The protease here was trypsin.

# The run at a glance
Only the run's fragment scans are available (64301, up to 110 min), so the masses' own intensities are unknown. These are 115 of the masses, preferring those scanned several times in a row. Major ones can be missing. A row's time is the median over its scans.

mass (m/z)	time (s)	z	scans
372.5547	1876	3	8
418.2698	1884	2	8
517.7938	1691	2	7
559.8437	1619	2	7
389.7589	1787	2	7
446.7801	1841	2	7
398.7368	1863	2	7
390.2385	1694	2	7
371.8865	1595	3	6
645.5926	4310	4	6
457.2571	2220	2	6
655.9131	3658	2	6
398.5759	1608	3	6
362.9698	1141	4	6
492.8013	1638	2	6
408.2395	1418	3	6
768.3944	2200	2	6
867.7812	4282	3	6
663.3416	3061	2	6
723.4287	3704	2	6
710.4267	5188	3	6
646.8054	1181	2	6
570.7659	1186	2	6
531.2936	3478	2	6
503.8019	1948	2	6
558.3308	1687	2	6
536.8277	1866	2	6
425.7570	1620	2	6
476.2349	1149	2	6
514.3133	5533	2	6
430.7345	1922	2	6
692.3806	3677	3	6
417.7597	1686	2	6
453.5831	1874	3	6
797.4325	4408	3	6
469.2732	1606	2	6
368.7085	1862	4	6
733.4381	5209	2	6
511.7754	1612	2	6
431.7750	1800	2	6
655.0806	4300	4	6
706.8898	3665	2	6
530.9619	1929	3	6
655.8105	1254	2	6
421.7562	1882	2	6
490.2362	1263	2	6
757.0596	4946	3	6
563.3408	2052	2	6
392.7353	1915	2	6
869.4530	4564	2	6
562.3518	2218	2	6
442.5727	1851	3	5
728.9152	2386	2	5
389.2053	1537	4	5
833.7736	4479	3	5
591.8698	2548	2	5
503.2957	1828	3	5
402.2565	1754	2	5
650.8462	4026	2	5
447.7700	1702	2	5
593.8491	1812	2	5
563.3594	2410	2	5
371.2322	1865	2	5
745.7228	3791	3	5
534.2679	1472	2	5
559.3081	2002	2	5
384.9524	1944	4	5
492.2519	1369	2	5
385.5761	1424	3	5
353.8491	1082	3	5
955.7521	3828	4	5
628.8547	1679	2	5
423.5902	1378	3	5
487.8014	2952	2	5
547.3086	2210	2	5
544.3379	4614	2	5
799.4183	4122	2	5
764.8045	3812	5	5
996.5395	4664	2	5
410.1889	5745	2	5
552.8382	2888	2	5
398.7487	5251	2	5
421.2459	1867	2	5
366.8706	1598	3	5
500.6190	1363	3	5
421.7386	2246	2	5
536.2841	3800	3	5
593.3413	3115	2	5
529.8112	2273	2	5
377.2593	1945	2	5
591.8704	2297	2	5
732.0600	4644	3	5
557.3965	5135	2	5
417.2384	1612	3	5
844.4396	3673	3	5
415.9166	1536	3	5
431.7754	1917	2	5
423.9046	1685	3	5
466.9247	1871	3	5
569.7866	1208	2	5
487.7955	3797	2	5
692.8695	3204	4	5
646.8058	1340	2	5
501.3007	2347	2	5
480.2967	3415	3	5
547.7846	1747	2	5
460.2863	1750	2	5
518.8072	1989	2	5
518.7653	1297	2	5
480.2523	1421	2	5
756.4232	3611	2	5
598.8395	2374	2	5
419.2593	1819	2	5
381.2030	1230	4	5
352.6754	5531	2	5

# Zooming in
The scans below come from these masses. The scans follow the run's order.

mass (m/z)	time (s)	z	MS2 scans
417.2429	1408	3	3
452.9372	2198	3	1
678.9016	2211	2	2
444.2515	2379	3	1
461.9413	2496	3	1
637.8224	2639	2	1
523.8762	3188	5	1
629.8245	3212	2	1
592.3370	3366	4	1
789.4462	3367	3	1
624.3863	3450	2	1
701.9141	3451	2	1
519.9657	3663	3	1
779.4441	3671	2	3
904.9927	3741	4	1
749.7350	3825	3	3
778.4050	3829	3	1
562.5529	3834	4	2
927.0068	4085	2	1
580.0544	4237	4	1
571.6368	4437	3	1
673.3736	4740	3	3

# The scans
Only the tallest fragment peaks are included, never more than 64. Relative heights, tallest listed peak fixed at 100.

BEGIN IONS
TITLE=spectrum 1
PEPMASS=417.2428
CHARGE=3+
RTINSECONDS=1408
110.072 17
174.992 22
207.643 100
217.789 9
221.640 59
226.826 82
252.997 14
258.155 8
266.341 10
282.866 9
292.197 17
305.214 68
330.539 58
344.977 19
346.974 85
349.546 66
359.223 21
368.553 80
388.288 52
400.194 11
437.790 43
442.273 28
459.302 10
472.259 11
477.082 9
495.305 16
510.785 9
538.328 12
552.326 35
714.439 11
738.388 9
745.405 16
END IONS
Assignment: [TMTpro]-HK[TMTpro]DGGAG (0.75)
Annotation: 110.072: Imm-H, 221.640: b1^2, 305.214: intact tag, 437.790: b2^2, 442.273: b1, 495.305: b3^2, 552.326: b5^2

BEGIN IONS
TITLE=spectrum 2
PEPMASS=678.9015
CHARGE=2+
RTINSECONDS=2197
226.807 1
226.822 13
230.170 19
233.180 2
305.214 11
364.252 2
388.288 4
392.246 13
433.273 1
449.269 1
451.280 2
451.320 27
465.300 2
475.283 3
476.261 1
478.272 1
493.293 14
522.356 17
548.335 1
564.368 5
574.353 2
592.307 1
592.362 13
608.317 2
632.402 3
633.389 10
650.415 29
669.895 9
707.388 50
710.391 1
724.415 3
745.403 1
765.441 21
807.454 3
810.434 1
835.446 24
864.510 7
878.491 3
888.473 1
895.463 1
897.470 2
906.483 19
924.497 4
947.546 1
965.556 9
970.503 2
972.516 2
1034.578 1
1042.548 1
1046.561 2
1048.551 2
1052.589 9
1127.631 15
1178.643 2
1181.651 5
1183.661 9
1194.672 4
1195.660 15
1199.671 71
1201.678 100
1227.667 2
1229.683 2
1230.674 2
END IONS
Assignment: [TMTpro]-STVDQAK[TMTpro] (0.99)
Annotation: 305.214: intact tag, 364.252: a1, 392.246: b1, 451.320: y1, 465.300: a2, 475.283: b2-18, 493.293: b2, 522.356: y2, 564.368: a3, 574.353: b3-18, 592.362: b3, 632.402: y3-18, 633.389: y3-17, 650.415: y3, 669.895: precursor-18^2, 707.388: b4, 765.441: y4, 807.454: a5, 835.446: b5, 864.510: y5, 878.491: a6, 888.473: b6-18, 906.483: b6, 947.546: y6-18, 965.556: y6

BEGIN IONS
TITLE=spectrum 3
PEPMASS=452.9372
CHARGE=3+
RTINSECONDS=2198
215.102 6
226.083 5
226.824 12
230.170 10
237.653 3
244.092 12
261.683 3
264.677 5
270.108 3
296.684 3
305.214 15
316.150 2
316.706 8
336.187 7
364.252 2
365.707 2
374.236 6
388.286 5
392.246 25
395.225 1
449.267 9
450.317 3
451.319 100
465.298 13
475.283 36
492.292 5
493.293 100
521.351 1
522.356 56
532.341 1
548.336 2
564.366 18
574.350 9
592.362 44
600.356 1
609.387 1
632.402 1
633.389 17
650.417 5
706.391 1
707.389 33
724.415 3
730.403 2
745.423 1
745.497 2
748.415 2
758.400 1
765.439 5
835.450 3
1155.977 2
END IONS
Same neutral mass as scan 2, in a different charge state and at about the same time. The peaks in common include scan 2's b2, b3, b4, b5, y1, y2, y3 and y4.
Assignment: [TMTpro]-STVDQAK[TMTpro] (0.99)
Annotation: 215.102: VD internal, 244.092: DQ internal, 261.683: y2^2, 305.214: intact tag, 316.150: TVD internal, 364.252: a1, 392.246: b1, 451.319: y1, 465.298: a2, 475.283: b2-18, 493.293: b2, 522.356: y2, 564.366: a3, 574.350: b3-18, 592.362: b3, 632.402: y3-18, 633.389: y3-17, 650.417: y3, 707.389: b4, 748.415: y4-17, 765.439: y4, 835.450: b5

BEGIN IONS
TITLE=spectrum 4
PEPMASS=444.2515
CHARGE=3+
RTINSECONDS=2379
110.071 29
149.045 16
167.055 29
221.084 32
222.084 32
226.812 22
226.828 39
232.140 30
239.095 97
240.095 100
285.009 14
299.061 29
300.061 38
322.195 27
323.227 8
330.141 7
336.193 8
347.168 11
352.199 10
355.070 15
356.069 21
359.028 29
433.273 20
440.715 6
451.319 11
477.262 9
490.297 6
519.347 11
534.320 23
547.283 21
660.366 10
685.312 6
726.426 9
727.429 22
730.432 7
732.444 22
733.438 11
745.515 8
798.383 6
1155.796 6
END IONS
Assignment: [TMTpro]-QTHISLN[Deamidated]GR (0.99)
Annotation: 110.071: Imm-H, 232.140: y2, 330.141: y3-17, 336.193: b3^2, 347.168: y3, 433.273: b1, 534.320: b2, 547.283: y5, 660.366: y6

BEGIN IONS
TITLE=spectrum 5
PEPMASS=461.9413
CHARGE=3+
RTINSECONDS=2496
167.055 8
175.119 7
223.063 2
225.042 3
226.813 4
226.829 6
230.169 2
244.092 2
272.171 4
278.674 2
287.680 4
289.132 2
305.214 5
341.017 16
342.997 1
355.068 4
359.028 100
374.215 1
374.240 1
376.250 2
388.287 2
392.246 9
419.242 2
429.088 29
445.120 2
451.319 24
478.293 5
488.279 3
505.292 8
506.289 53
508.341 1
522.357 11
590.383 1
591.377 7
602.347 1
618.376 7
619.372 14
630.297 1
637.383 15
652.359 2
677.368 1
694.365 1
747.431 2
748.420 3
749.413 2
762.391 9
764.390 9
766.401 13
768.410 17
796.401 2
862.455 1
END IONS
Assignment: [TMTpro]-SNLQDAK[TMTpro] (0.99)
Annotation: 305.214: intact tag, 374.215: y4-18^2, 392.246: b1, 451.319: y1, 478.293: a2, 488.279: b2-18, 506.289: b2, 522.357: y2, 591.377: a3, 602.347: b3-17, 619.372: b3, 637.383: y3, 747.431: b4, 748.420: y4-17, 862.455: b5

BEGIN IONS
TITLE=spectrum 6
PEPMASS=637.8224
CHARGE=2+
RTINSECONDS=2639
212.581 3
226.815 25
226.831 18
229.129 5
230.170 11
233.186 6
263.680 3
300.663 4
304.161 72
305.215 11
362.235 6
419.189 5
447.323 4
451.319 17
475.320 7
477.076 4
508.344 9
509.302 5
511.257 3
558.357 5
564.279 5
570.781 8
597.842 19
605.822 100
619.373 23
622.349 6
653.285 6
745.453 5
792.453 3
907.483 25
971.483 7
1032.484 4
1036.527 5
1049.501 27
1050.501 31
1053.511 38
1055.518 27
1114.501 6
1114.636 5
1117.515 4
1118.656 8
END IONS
Assignment: [TMTpro]-GLM[Oxidation]AYDER (0.99)
Annotation: 304.161: y2, 305.215: intact tag, 362.235: b1, 419.189: y3, 447.323: a2, 475.320: b2, 558.357: b3-64, 605.822: precursor-64^2, 622.349: b3, 653.285: y5, 792.453: b5-64, 907.483: b6-64, 971.483: b6, 1036.527: b7-64

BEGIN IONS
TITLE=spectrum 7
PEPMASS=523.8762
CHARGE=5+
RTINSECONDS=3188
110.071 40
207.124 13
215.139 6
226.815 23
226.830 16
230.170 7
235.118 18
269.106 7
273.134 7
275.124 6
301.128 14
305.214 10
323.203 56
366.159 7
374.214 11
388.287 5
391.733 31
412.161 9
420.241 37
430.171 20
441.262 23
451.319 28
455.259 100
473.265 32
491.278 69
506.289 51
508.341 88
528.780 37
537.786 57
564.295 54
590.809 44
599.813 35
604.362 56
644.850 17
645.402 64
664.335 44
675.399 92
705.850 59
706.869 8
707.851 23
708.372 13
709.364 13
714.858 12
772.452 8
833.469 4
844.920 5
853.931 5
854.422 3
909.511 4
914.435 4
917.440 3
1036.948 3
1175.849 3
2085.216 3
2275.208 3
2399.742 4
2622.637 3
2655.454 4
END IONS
Assignment: [TMTpro]-DALAPHMSAETLEYHHGK[TMTpro] (0.99)
Annotation: 110.071: Imm-H, 207.124: PH-28 internal, 215.139: TL internal, 235.118: PH internal, 269.106: HM internal, 273.134: YH-28 internal, 275.124: HH internal, 301.128: YH internal, 305.214: intact tag, 323.203: y3^2, 366.159: PHM internal, 391.733: y4^2, 412.161: EYH-18 internal, 420.241: b1, 430.171: EYH internal, 451.319: y1, 455.259: b6^2, 473.265: y5^2, 491.278: b2, 508.341: y2, 528.780: y6-18^2, 537.786: y6^2, 564.295: b8^2, 590.809: b9-18^2, 599.813: b9^2, 604.362: b3, 644.850: y8^2, 645.402: y3, 664.335: b10^2, 675.399: b4, 705.850: b11-18^2, 714.858: b11^2, 772.452: b5, 844.920: y12-18^2, 853.931: y12^2, 909.511: b6

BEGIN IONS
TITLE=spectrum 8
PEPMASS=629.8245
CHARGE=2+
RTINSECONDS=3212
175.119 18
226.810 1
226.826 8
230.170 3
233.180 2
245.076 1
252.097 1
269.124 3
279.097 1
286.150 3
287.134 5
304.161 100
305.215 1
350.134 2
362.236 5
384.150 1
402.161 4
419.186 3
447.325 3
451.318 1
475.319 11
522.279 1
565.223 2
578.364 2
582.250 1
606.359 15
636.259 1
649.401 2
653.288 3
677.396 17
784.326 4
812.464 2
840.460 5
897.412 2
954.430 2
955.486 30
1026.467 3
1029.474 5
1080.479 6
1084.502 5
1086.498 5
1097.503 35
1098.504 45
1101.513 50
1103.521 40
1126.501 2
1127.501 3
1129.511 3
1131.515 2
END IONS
Relative to scan 6, the neutral mass is about 16.00 Da lighter. Recurring here: that scan's b1, b2, y2, y3 and y5. Shifted by that mass: scan 6's b3 to 606.359, b6 to 955.486.
Assignment: [TMTpro]-GLMAYDER (0.99)
Annotation: 175.119: y1, 245.076: DE internal, 279.097: YD internal, 286.150: y2-18, 287.134: y2-17, 304.161: y2, 305.215: intact tag, 350.134: AYD internal, 362.236: b1, 384.150: y6-17^2, 402.161: y3-17, 419.186: y3, 447.325: a2, 475.319: b2, 565.223: y4-17, 578.364: a3, 582.250: y4, 606.359: b3, 636.259: y5-17, 649.401: a4, 653.288: y5, 677.396: b4, 784.326: y6, 812.464: a5, 840.460: b5, 897.412: y7, 955.486: b6

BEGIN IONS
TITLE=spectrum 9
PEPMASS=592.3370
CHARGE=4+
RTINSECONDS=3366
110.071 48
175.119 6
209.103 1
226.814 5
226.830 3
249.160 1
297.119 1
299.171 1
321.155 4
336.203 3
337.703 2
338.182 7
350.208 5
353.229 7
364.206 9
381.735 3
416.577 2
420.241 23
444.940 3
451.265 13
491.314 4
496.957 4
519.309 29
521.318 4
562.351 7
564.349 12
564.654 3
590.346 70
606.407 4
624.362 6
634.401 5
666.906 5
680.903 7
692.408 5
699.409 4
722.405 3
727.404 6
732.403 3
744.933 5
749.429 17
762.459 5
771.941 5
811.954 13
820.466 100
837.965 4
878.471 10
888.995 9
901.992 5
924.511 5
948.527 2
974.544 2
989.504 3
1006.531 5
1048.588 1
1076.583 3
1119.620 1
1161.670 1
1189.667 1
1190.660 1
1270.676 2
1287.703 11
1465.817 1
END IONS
Assignment: [TMTpro]-DVAHPVRPAIQEGQILYR (0.99)
Annotation: 110.071: Imm-H, 175.119: y1, 209.103: AH internal, 299.171: GQI internal, 321.155: y2-17, 338.182: y2, 353.229: PVR internal, 364.206: b4^2, 416.577: b9^3, 420.241: b1, 451.265: y3, 491.314: a2, 496.957: b11^3, 519.309: b2, 521.318: PVRPA internal, 562.351: a3, 564.349: y4, 590.346: b3, 624.362: b9^2, 634.401: PVRPAI internal, 680.903: b10^2, 692.408: y5, 699.409: a4, 722.405: y12^2, 727.404: b4, 732.403: y6-17, 744.933: b11^2, 749.429: y6, 771.941: y13^2, 811.954: y14-17^2, 820.466: y14^2, 837.965: b13^2, 878.471: y7, 888.995: y15^2, 901.992: b14^2, 924.511: y16^2, 989.504: y8-17, 1006.531: y8, 1119.620: y9, 1190.660: y10, 1270.676: y11-17, 1287.703: y11

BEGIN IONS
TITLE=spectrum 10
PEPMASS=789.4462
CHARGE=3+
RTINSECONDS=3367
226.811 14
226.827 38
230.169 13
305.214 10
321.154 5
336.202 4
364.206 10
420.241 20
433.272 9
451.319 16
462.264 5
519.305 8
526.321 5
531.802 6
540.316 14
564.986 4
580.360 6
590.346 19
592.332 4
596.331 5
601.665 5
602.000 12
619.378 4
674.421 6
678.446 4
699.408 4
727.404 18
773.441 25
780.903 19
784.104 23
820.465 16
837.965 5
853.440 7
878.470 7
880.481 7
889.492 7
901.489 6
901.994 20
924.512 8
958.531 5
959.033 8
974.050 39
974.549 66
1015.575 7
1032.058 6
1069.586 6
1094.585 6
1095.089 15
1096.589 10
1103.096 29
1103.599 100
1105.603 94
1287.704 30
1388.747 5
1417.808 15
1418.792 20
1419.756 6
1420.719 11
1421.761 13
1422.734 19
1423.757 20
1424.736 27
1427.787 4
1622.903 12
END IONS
The same neutral mass as scan 9, in a different charge state and at about the same time. The peaks in common include scan 9's b4, b4^2, b13^2, b14^2, y7, y11, y14^2 and y16^2.
Assignment: [TMTpro]-DVAHPVRPAIQEGQILYR (0.99)
Annotation: 305.214: intact tag, 321.154: y2-17, 364.206: b4^2, 420.241: b1, 462.264: b6^2, 519.305: b2, 531.802: b7-17^2, 540.316: b7^2, 590.346: b3, 699.408: a4, 727.404: b4, 820.465: y14^2, 837.965: b13^2, 878.470: y7, 880.481: y15-17^2, 901.994: b14^2, 924.512: y16^2, 958.531: b15^2, 959.033: b15^2 iso1, 974.050: y17^2, 974.549: y17^2 iso1, 1287.704: y11, 1622.903: y14-17

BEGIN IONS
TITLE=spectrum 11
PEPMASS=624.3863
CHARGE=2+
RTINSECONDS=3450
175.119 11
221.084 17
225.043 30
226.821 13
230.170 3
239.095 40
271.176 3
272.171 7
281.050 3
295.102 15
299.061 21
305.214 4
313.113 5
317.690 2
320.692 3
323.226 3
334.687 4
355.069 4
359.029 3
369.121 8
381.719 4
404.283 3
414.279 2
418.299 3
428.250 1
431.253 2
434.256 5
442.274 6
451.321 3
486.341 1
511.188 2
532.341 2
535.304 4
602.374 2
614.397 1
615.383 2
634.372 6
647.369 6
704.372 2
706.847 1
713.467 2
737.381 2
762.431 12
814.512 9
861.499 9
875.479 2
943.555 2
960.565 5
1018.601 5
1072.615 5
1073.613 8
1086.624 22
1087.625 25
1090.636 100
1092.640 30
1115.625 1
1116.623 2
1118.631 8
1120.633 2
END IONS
Assignment: [TMTpro]-ETVQVVLR (0.90)
Annotation: 175.119: y1, 271.176: y2-17, 305.214: intact tag, 434.256: b1, 486.341: y4, 535.304: b2, 614.397: y5, 615.383: precursor-18^2, 634.372: b3, 713.467: y6, 762.431: b4, 814.512: y7, 861.499: b5, 960.565: b6

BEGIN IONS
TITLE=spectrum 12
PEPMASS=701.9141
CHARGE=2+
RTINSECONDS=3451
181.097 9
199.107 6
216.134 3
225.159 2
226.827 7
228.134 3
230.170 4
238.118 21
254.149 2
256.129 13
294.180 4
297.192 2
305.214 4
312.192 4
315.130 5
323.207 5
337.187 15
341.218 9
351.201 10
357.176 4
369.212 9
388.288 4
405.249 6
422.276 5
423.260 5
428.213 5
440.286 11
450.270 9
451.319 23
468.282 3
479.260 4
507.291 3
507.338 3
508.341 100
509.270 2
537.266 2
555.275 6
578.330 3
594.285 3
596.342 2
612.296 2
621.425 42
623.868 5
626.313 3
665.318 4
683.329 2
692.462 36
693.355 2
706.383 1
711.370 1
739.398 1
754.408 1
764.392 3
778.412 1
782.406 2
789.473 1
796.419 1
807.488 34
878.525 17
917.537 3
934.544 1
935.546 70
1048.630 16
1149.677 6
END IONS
Assignment: VGPTLGADAIGK[TMTpro] (0.99)
Annotation: 181.097: PT-18 internal, 199.107: PT internal, 238.118: GPT-18 internal, 254.149: b3, 256.129: GPT internal, 294.180: PTL-18 internal, 305.214: intact tag, 312.192: PTL internal, 315.130: GADA internal, 337.187: b4-18, 357.176: LGAD internal, 369.212: GPTL internal, 440.286: a5, 450.270: b5-18, 451.319: y1, 468.282: b5, 507.291: b6-18, 508.341: y2, 555.275: PTLGAD internal, 578.330: b7-18, 596.342: b7, 621.425: y3, 623.868: y10^2, 692.462: y4, 693.355: b8-18, 711.370: b8, 754.408: a9, 764.392: b9-18, 782.406: b9, 789.473: y5-18, 807.488: y5, 878.525: y6, 917.537: y7-18, 935.546: y7, 1048.630: y8, 1149.677: y9

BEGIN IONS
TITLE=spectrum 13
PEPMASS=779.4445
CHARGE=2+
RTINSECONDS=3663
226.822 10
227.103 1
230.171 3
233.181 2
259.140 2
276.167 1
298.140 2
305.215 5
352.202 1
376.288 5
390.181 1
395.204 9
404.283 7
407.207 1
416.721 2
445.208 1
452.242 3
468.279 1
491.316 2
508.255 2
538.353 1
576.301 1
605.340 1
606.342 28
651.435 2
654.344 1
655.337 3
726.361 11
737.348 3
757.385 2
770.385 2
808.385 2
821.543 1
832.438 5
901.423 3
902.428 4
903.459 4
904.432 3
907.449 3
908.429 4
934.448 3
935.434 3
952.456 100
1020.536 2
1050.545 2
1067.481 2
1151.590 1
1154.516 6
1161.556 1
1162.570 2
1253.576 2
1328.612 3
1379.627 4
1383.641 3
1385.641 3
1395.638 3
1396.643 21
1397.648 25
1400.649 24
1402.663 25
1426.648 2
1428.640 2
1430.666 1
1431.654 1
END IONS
Assignment: [TMTpro]-GEMDAVISK[TMTpro] (0.90)
Annotation: 305.215: intact tag, 538.353: y2, 651.435: y3, 737.348: b4, 808.385: b5, 821.543: y5, 907.449: b6, 1020.536: b7
Probably mixed in: [TMTpro]-VSDPEAFTMTR, 2+, precursor 779.40. Ions: 276.167: y2, 407.207: y3, 491.316: b2, 508.255: y4, 606.342: b3, 726.361: y6, 832.438: b5, 952.456: y8, 1050.545: b7, 1067.481: y9, 1151.590: b8, 1154.516: y10

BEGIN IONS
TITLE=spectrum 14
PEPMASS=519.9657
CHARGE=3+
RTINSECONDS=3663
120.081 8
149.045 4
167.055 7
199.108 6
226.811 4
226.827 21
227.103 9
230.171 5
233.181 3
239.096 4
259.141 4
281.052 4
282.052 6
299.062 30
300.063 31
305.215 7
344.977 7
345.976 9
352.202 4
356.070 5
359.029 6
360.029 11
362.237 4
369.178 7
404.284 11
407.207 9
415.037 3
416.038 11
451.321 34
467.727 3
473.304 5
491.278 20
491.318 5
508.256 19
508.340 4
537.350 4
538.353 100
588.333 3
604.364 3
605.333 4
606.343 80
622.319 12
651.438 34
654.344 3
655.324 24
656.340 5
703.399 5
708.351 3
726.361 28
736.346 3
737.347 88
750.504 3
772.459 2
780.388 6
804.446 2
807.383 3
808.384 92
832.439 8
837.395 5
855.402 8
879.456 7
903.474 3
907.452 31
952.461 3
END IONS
The same neutral mass as scan 13, in a different charge state and at about the same time. Shared peaks include that scan's b4, b5, b6, y2 and y3.
Assignment: [TMTpro]-GEMDAVISK[TMTpro] (0.99)
Annotation: 305.215: intact tag, 362.237: b1, 451.321: y1, 491.278: b2, 538.353: y2, 622.319: b3, 651.438: y3, 737.347: b4, 750.504: y4, 780.388: a5, 808.384: b5, 879.456: a6, 907.452: b6
Probably mixed in: [TMTpro]-VSDPEAFTMTR, 3+, precursor 519.94. Ions: 407.207: y3, 491.318: b2, 508.256: y4, 606.343: b3, 655.324: y5, 703.399: b4, 726.361: y6, 832.439: b5, 855.402: y7, 903.474: b6, 952.461: y8

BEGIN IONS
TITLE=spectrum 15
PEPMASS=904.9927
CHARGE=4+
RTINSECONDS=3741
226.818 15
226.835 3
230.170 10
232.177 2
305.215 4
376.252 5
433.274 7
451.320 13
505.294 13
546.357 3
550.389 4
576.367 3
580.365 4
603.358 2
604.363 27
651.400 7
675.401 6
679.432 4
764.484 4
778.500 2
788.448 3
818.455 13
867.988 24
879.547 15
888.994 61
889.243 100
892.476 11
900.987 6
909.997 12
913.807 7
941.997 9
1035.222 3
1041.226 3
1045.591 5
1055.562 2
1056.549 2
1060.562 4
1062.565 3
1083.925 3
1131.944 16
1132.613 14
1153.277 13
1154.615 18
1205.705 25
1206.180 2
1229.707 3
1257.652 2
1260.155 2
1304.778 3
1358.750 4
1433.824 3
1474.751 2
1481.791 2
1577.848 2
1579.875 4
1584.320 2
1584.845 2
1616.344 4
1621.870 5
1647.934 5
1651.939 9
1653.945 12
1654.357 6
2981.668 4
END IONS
Assignment: [TMTpro]-QLEQEQM[Oxidation]K[TMTpro]QDVPSFRPGDTVEVK[TMTpro] (0.99)
Annotation: 305.215: intact tag, 433.274: b1, 451.320: y1, 546.357: b2, 550.389: y2, 675.401: b3, 679.432: y3, 778.500: y4, 818.455: y12^2, 867.988: y13^2, 879.547: y5, 888.994: precursor-64^4, 889.243: precursor-64^4 iso1, 941.997: b10^2, 1060.562: b6, 1584.320: y22-17^2

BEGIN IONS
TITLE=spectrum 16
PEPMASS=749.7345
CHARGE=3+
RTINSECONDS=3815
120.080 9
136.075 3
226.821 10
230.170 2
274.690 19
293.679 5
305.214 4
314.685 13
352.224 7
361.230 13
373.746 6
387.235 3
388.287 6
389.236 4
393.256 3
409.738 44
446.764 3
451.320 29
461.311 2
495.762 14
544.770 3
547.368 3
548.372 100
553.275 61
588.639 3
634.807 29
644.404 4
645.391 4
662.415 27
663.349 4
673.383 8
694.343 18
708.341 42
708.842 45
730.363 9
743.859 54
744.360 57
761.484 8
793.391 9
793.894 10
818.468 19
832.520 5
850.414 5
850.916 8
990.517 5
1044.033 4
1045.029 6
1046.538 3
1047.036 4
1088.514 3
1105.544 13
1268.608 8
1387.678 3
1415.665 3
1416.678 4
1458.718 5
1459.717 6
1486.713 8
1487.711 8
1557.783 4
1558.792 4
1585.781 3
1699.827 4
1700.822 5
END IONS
Assignment: [TMTpro]-RLEN[Deamidated]GDDYFAVNPK[TMTpro] (0.99)
Annotation: 120.080: Imm-F, 136.075: Imm-Y, 274.690: y2^2, 305.214: intact tag, 352.224: b3^2, 409.738: b4^2, 451.320: y1, 461.311: b1, 495.762: b6^2, 548.372: y2, 553.275: b7^2, 634.807: b8^2, 644.404: y3-18, 645.391: y3-17, 662.415: y3, 708.341: b9^2, 708.842: b9^2 iso1, 743.859: b10^2, 744.360: b10^2 iso1, 761.484: y4, 793.391: b11^2, 793.894: b11^2 iso1, 818.468: b4, 832.520: y5, 850.414: b12^2, 850.916: b12^2 iso1, 990.517: b6, 1088.514: b7-17, 1105.544: b7, 1268.608: b8, 1387.678: a9, 1415.665: b9, 1416.678: b9 iso1, 1458.718: a10, 1459.717: a10 iso1, 1486.713: b10, 1487.711: b10 iso1, 1557.783: a11, 1558.792: a11 iso1, 1585.781: b11, 1699.827: b12, 1700.822: b12 iso1

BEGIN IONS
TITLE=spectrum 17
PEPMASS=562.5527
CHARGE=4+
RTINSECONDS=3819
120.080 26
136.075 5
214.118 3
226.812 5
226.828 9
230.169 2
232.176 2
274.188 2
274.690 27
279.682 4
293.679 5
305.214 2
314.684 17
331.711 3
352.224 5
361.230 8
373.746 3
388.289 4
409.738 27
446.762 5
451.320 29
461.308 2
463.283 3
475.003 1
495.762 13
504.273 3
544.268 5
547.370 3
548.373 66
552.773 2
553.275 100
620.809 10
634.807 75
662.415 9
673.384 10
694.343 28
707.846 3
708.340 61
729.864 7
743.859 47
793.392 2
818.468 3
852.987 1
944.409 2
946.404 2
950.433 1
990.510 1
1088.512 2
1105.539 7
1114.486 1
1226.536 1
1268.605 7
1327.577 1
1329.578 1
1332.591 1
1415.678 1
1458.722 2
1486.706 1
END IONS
The same neutral mass as scan 16, at another charge and at about the same time. The peaks in common include that scan's b9^2, b10, b10^2, b11^2, y1, y2, y2^2 and y3.
Assignment: [TMTpro]-RLEN[Deamidated]GDDYFAVNPK[TMTpro] (0.99)
Annotation: 120.080: Imm-F, 136.075: Imm-Y, 214.118: VN internal, 274.690: y2^2, 305.214: intact tag, 331.711: y3^2, 352.224: b3^2, 409.738: b4^2, 451.320: y1, 495.762: b6^2, 544.268: b7-18^2, 548.373: y2, 553.275: b7^2, 634.807: b8^2, 662.415: y3, 708.340: b9^2, 743.859: b10^2, 793.392: b11^2, 818.468: b4, 990.510: b6, 1088.512: b7-17, 1105.539: b7, 1268.605: b8, 1415.678: b9, 1458.722: a10, 1486.706: b10

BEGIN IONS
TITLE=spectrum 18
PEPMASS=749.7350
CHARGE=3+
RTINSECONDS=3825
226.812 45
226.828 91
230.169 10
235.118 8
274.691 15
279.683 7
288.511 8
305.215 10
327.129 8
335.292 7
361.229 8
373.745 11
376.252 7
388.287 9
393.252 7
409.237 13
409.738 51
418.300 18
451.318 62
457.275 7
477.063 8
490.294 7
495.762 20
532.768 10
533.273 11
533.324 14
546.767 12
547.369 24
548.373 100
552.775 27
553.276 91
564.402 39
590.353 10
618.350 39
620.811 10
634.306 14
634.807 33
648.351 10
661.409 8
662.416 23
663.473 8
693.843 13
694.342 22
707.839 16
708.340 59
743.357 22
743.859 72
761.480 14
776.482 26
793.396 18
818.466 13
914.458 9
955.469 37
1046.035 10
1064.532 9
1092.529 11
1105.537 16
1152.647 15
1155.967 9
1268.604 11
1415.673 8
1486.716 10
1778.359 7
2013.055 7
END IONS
Same neutral mass as scan 17, in a different charge state and at about the same time. The peaks in common include scan 17's b9^2, b10, b10^2, b11^2, y1, y2, y2^2 and y3.
Assignment: [TMTpro]-RLEN[Deamidated]GDDYFAVNPK[TMTpro] (0.98)
Annotation: 274.691: y2^2, 305.215: intact tag, 409.738: b4^2, 451.318: y1, 490.294: y6^2, 495.762: b6^2, 548.373: y2, 553.276: b7^2, 634.807: b8^2, 662.416: y3, 708.340: b9^2, 743.859: b10^2, 761.480: y4, 793.396: b11^2, 818.466: b4, 1105.537: b7, 1268.604: b8, 1415.673: b9, 1486.716: b10

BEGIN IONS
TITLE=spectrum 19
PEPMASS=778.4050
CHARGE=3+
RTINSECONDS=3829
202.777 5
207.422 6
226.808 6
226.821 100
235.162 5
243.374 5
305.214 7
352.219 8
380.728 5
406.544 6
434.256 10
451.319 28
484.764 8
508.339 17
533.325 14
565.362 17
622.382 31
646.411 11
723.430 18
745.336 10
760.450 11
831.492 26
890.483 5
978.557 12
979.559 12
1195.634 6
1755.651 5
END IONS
Assignment: [TMTpro]-EVIGGAFSEDGPM[Oxidation]TGGGK[TMTpro] (0.99)
Annotation: 305.214: intact tag, 434.256: b1, 451.319: y1, 508.339: y2, 533.325: b2, 565.362: y3, 622.382: y4, 646.411: b3, 723.430: y5, 760.450: b5, 831.492: b6, 978.557: b7, 979.559: b7 iso1

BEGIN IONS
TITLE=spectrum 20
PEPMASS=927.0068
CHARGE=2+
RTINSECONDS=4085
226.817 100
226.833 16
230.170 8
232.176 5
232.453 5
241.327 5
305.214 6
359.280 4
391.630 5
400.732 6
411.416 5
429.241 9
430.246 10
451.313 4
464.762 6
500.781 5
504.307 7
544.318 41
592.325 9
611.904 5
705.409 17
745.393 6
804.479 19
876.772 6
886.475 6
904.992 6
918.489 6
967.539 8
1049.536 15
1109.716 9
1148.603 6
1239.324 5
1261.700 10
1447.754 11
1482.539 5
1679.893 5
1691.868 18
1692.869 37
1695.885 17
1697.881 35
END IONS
Assignment: [TMTpro]-TGELVYLNDAAVQR (0.90)
Annotation: 305.214: intact tag, 544.318: y5, 592.325: b3, 705.409: b4, 804.479: b5, 886.475: y8, 918.489: precursor-17^2, 967.539: b6, 1049.536: y9, 1148.603: y10, 1261.700: y11, 1447.754: y13

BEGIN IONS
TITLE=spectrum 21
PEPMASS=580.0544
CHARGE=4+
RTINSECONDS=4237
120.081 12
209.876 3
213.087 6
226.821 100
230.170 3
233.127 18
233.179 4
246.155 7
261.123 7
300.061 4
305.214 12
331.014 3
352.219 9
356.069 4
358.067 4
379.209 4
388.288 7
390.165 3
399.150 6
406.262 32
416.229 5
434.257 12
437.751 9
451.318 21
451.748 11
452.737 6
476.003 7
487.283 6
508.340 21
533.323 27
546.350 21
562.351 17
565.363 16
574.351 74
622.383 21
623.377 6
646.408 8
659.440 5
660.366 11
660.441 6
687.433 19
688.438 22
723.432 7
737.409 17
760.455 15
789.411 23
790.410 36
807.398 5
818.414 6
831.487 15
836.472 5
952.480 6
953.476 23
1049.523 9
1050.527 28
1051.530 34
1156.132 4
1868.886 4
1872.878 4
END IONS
Against scan 19, the neutral mass is about 16.00 Da lighter. Recurring here: that scan's b3, b5, b6, y1, y2, y3, y4 and y5.
Assignment: [TMTpro]-EVIGGAFSEDGPMTGGGK[TMTpro] (0.99)
Annotation: 120.081: Imm-F, 305.214: intact tag, 399.150: EDGP internal, 406.262: a1, 434.257: b1, 451.318: y1, 508.340: y2, 533.323: b2, 565.363: y3, 622.383: y4, 646.408: b3, 723.432: y5, 760.455: b5, 831.487: b6
Probably mixed in: [TMTpro]-TPAIPYEDLSVAR, 3+, precursor 579.32. Ions: 246.155: y2, 574.351: b3, 660.366: y6, 687.433: b4, 789.411: y7, 1049.523: y9

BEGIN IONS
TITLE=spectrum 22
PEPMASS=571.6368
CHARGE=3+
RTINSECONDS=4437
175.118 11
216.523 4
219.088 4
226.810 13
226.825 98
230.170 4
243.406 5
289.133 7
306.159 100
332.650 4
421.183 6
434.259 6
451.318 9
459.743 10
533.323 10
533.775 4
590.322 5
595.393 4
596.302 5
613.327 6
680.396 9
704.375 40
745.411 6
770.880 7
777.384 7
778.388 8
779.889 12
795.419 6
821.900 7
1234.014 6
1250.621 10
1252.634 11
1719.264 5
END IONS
Assignment: [TMTpro]-EVFDRDLLDMR (0.99)
Annotation: 175.118: y1, 289.133: y2-17, 306.159: y2, 421.183: y3, 434.259: b1, 459.743: y7^2, 533.323: b2, 533.775: b6^2, 590.322: b7^2, 680.396: b3, 704.375: b9^2, 795.419: b4

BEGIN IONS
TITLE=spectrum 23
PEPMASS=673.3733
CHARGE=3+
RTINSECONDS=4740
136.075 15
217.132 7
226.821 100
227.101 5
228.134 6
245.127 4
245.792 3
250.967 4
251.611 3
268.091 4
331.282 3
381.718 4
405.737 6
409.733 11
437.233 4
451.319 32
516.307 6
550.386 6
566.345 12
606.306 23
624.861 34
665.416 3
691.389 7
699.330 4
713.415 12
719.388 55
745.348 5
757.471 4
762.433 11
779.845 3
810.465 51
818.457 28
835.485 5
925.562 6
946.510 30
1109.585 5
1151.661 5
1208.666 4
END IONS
Assignment: [TMTpro]-DGEIVQYVPFDK[TMTpro] (0.99)
Annotation: 136.075: Imm-Y, 217.132: PF-28 internal, 228.134: VQ internal, 245.127: PF internal, 405.737: y4^2, 451.319: y1, 566.345: y2, 606.306: b3, 691.389: a4, 713.415: y3, 719.388: b4, 762.433: y10-18^2, 810.465: y4, 818.457: b5, 946.510: b6, 1109.585: b7

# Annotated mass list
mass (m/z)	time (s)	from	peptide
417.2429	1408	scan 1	[TMTpro]-HK[TMTpro]DGGAG (uncertain)
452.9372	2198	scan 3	[TMTpro]-STVDQAK[TMTpro]
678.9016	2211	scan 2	[TMTpro]-STVDQAK[TMTpro]
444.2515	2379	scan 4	[TMTpro]-QTHISLN[Deamidated]GR
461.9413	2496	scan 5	[TMTpro]-SNLQDAK[TMTpro]
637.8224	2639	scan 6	[TMTpro]-GLM[Oxidation]AYDER
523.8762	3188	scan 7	[TMTpro]-DALAPHMSAETLEYHHGK[TMTpro]
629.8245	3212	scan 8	[TMTpro]-GLMAYDER
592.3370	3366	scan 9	[TMTpro]-DVAHPVRPAIQEGQILYR
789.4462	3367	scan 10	[TMTpro]-DVAHPVRPAIQEGQILYR
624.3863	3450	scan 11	[TMTpro]-ETVQVVLR
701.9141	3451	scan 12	VGPTLGADAIGK[TMTpro]
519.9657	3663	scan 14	[TMTpro]-GEMDAVISK[TMTpro]
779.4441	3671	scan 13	[TMTpro]-GEMDAVISK[TMTpro]
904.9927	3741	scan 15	[TMTpro]-QLEQEQM[Oxidation]K[TMTpro]QDVPSFRPGDTVEVK[TMTpro]
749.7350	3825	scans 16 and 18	[TMTpro]-RLEN[Deamidated]GDDYFAVNPK[TMTpro]
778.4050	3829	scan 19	[TMTpro]-EVIGGAFSEDGPM[Oxidation]TGGGK[TMTpro]
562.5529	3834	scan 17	[TMTpro]-RLEN[Deamidated]GDDYFAVNPK[TMTpro]
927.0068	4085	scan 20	[TMTpro]-TGELVYLNDAAVQR
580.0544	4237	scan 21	[TMTpro]-EVIGGAFSEDGPMTGGGK[TMTpro]
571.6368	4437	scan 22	[TMTpro]-EVFDRDLLDMR
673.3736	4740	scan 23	[TMTpro]-DGEIVQYVPFDK[TMTpro]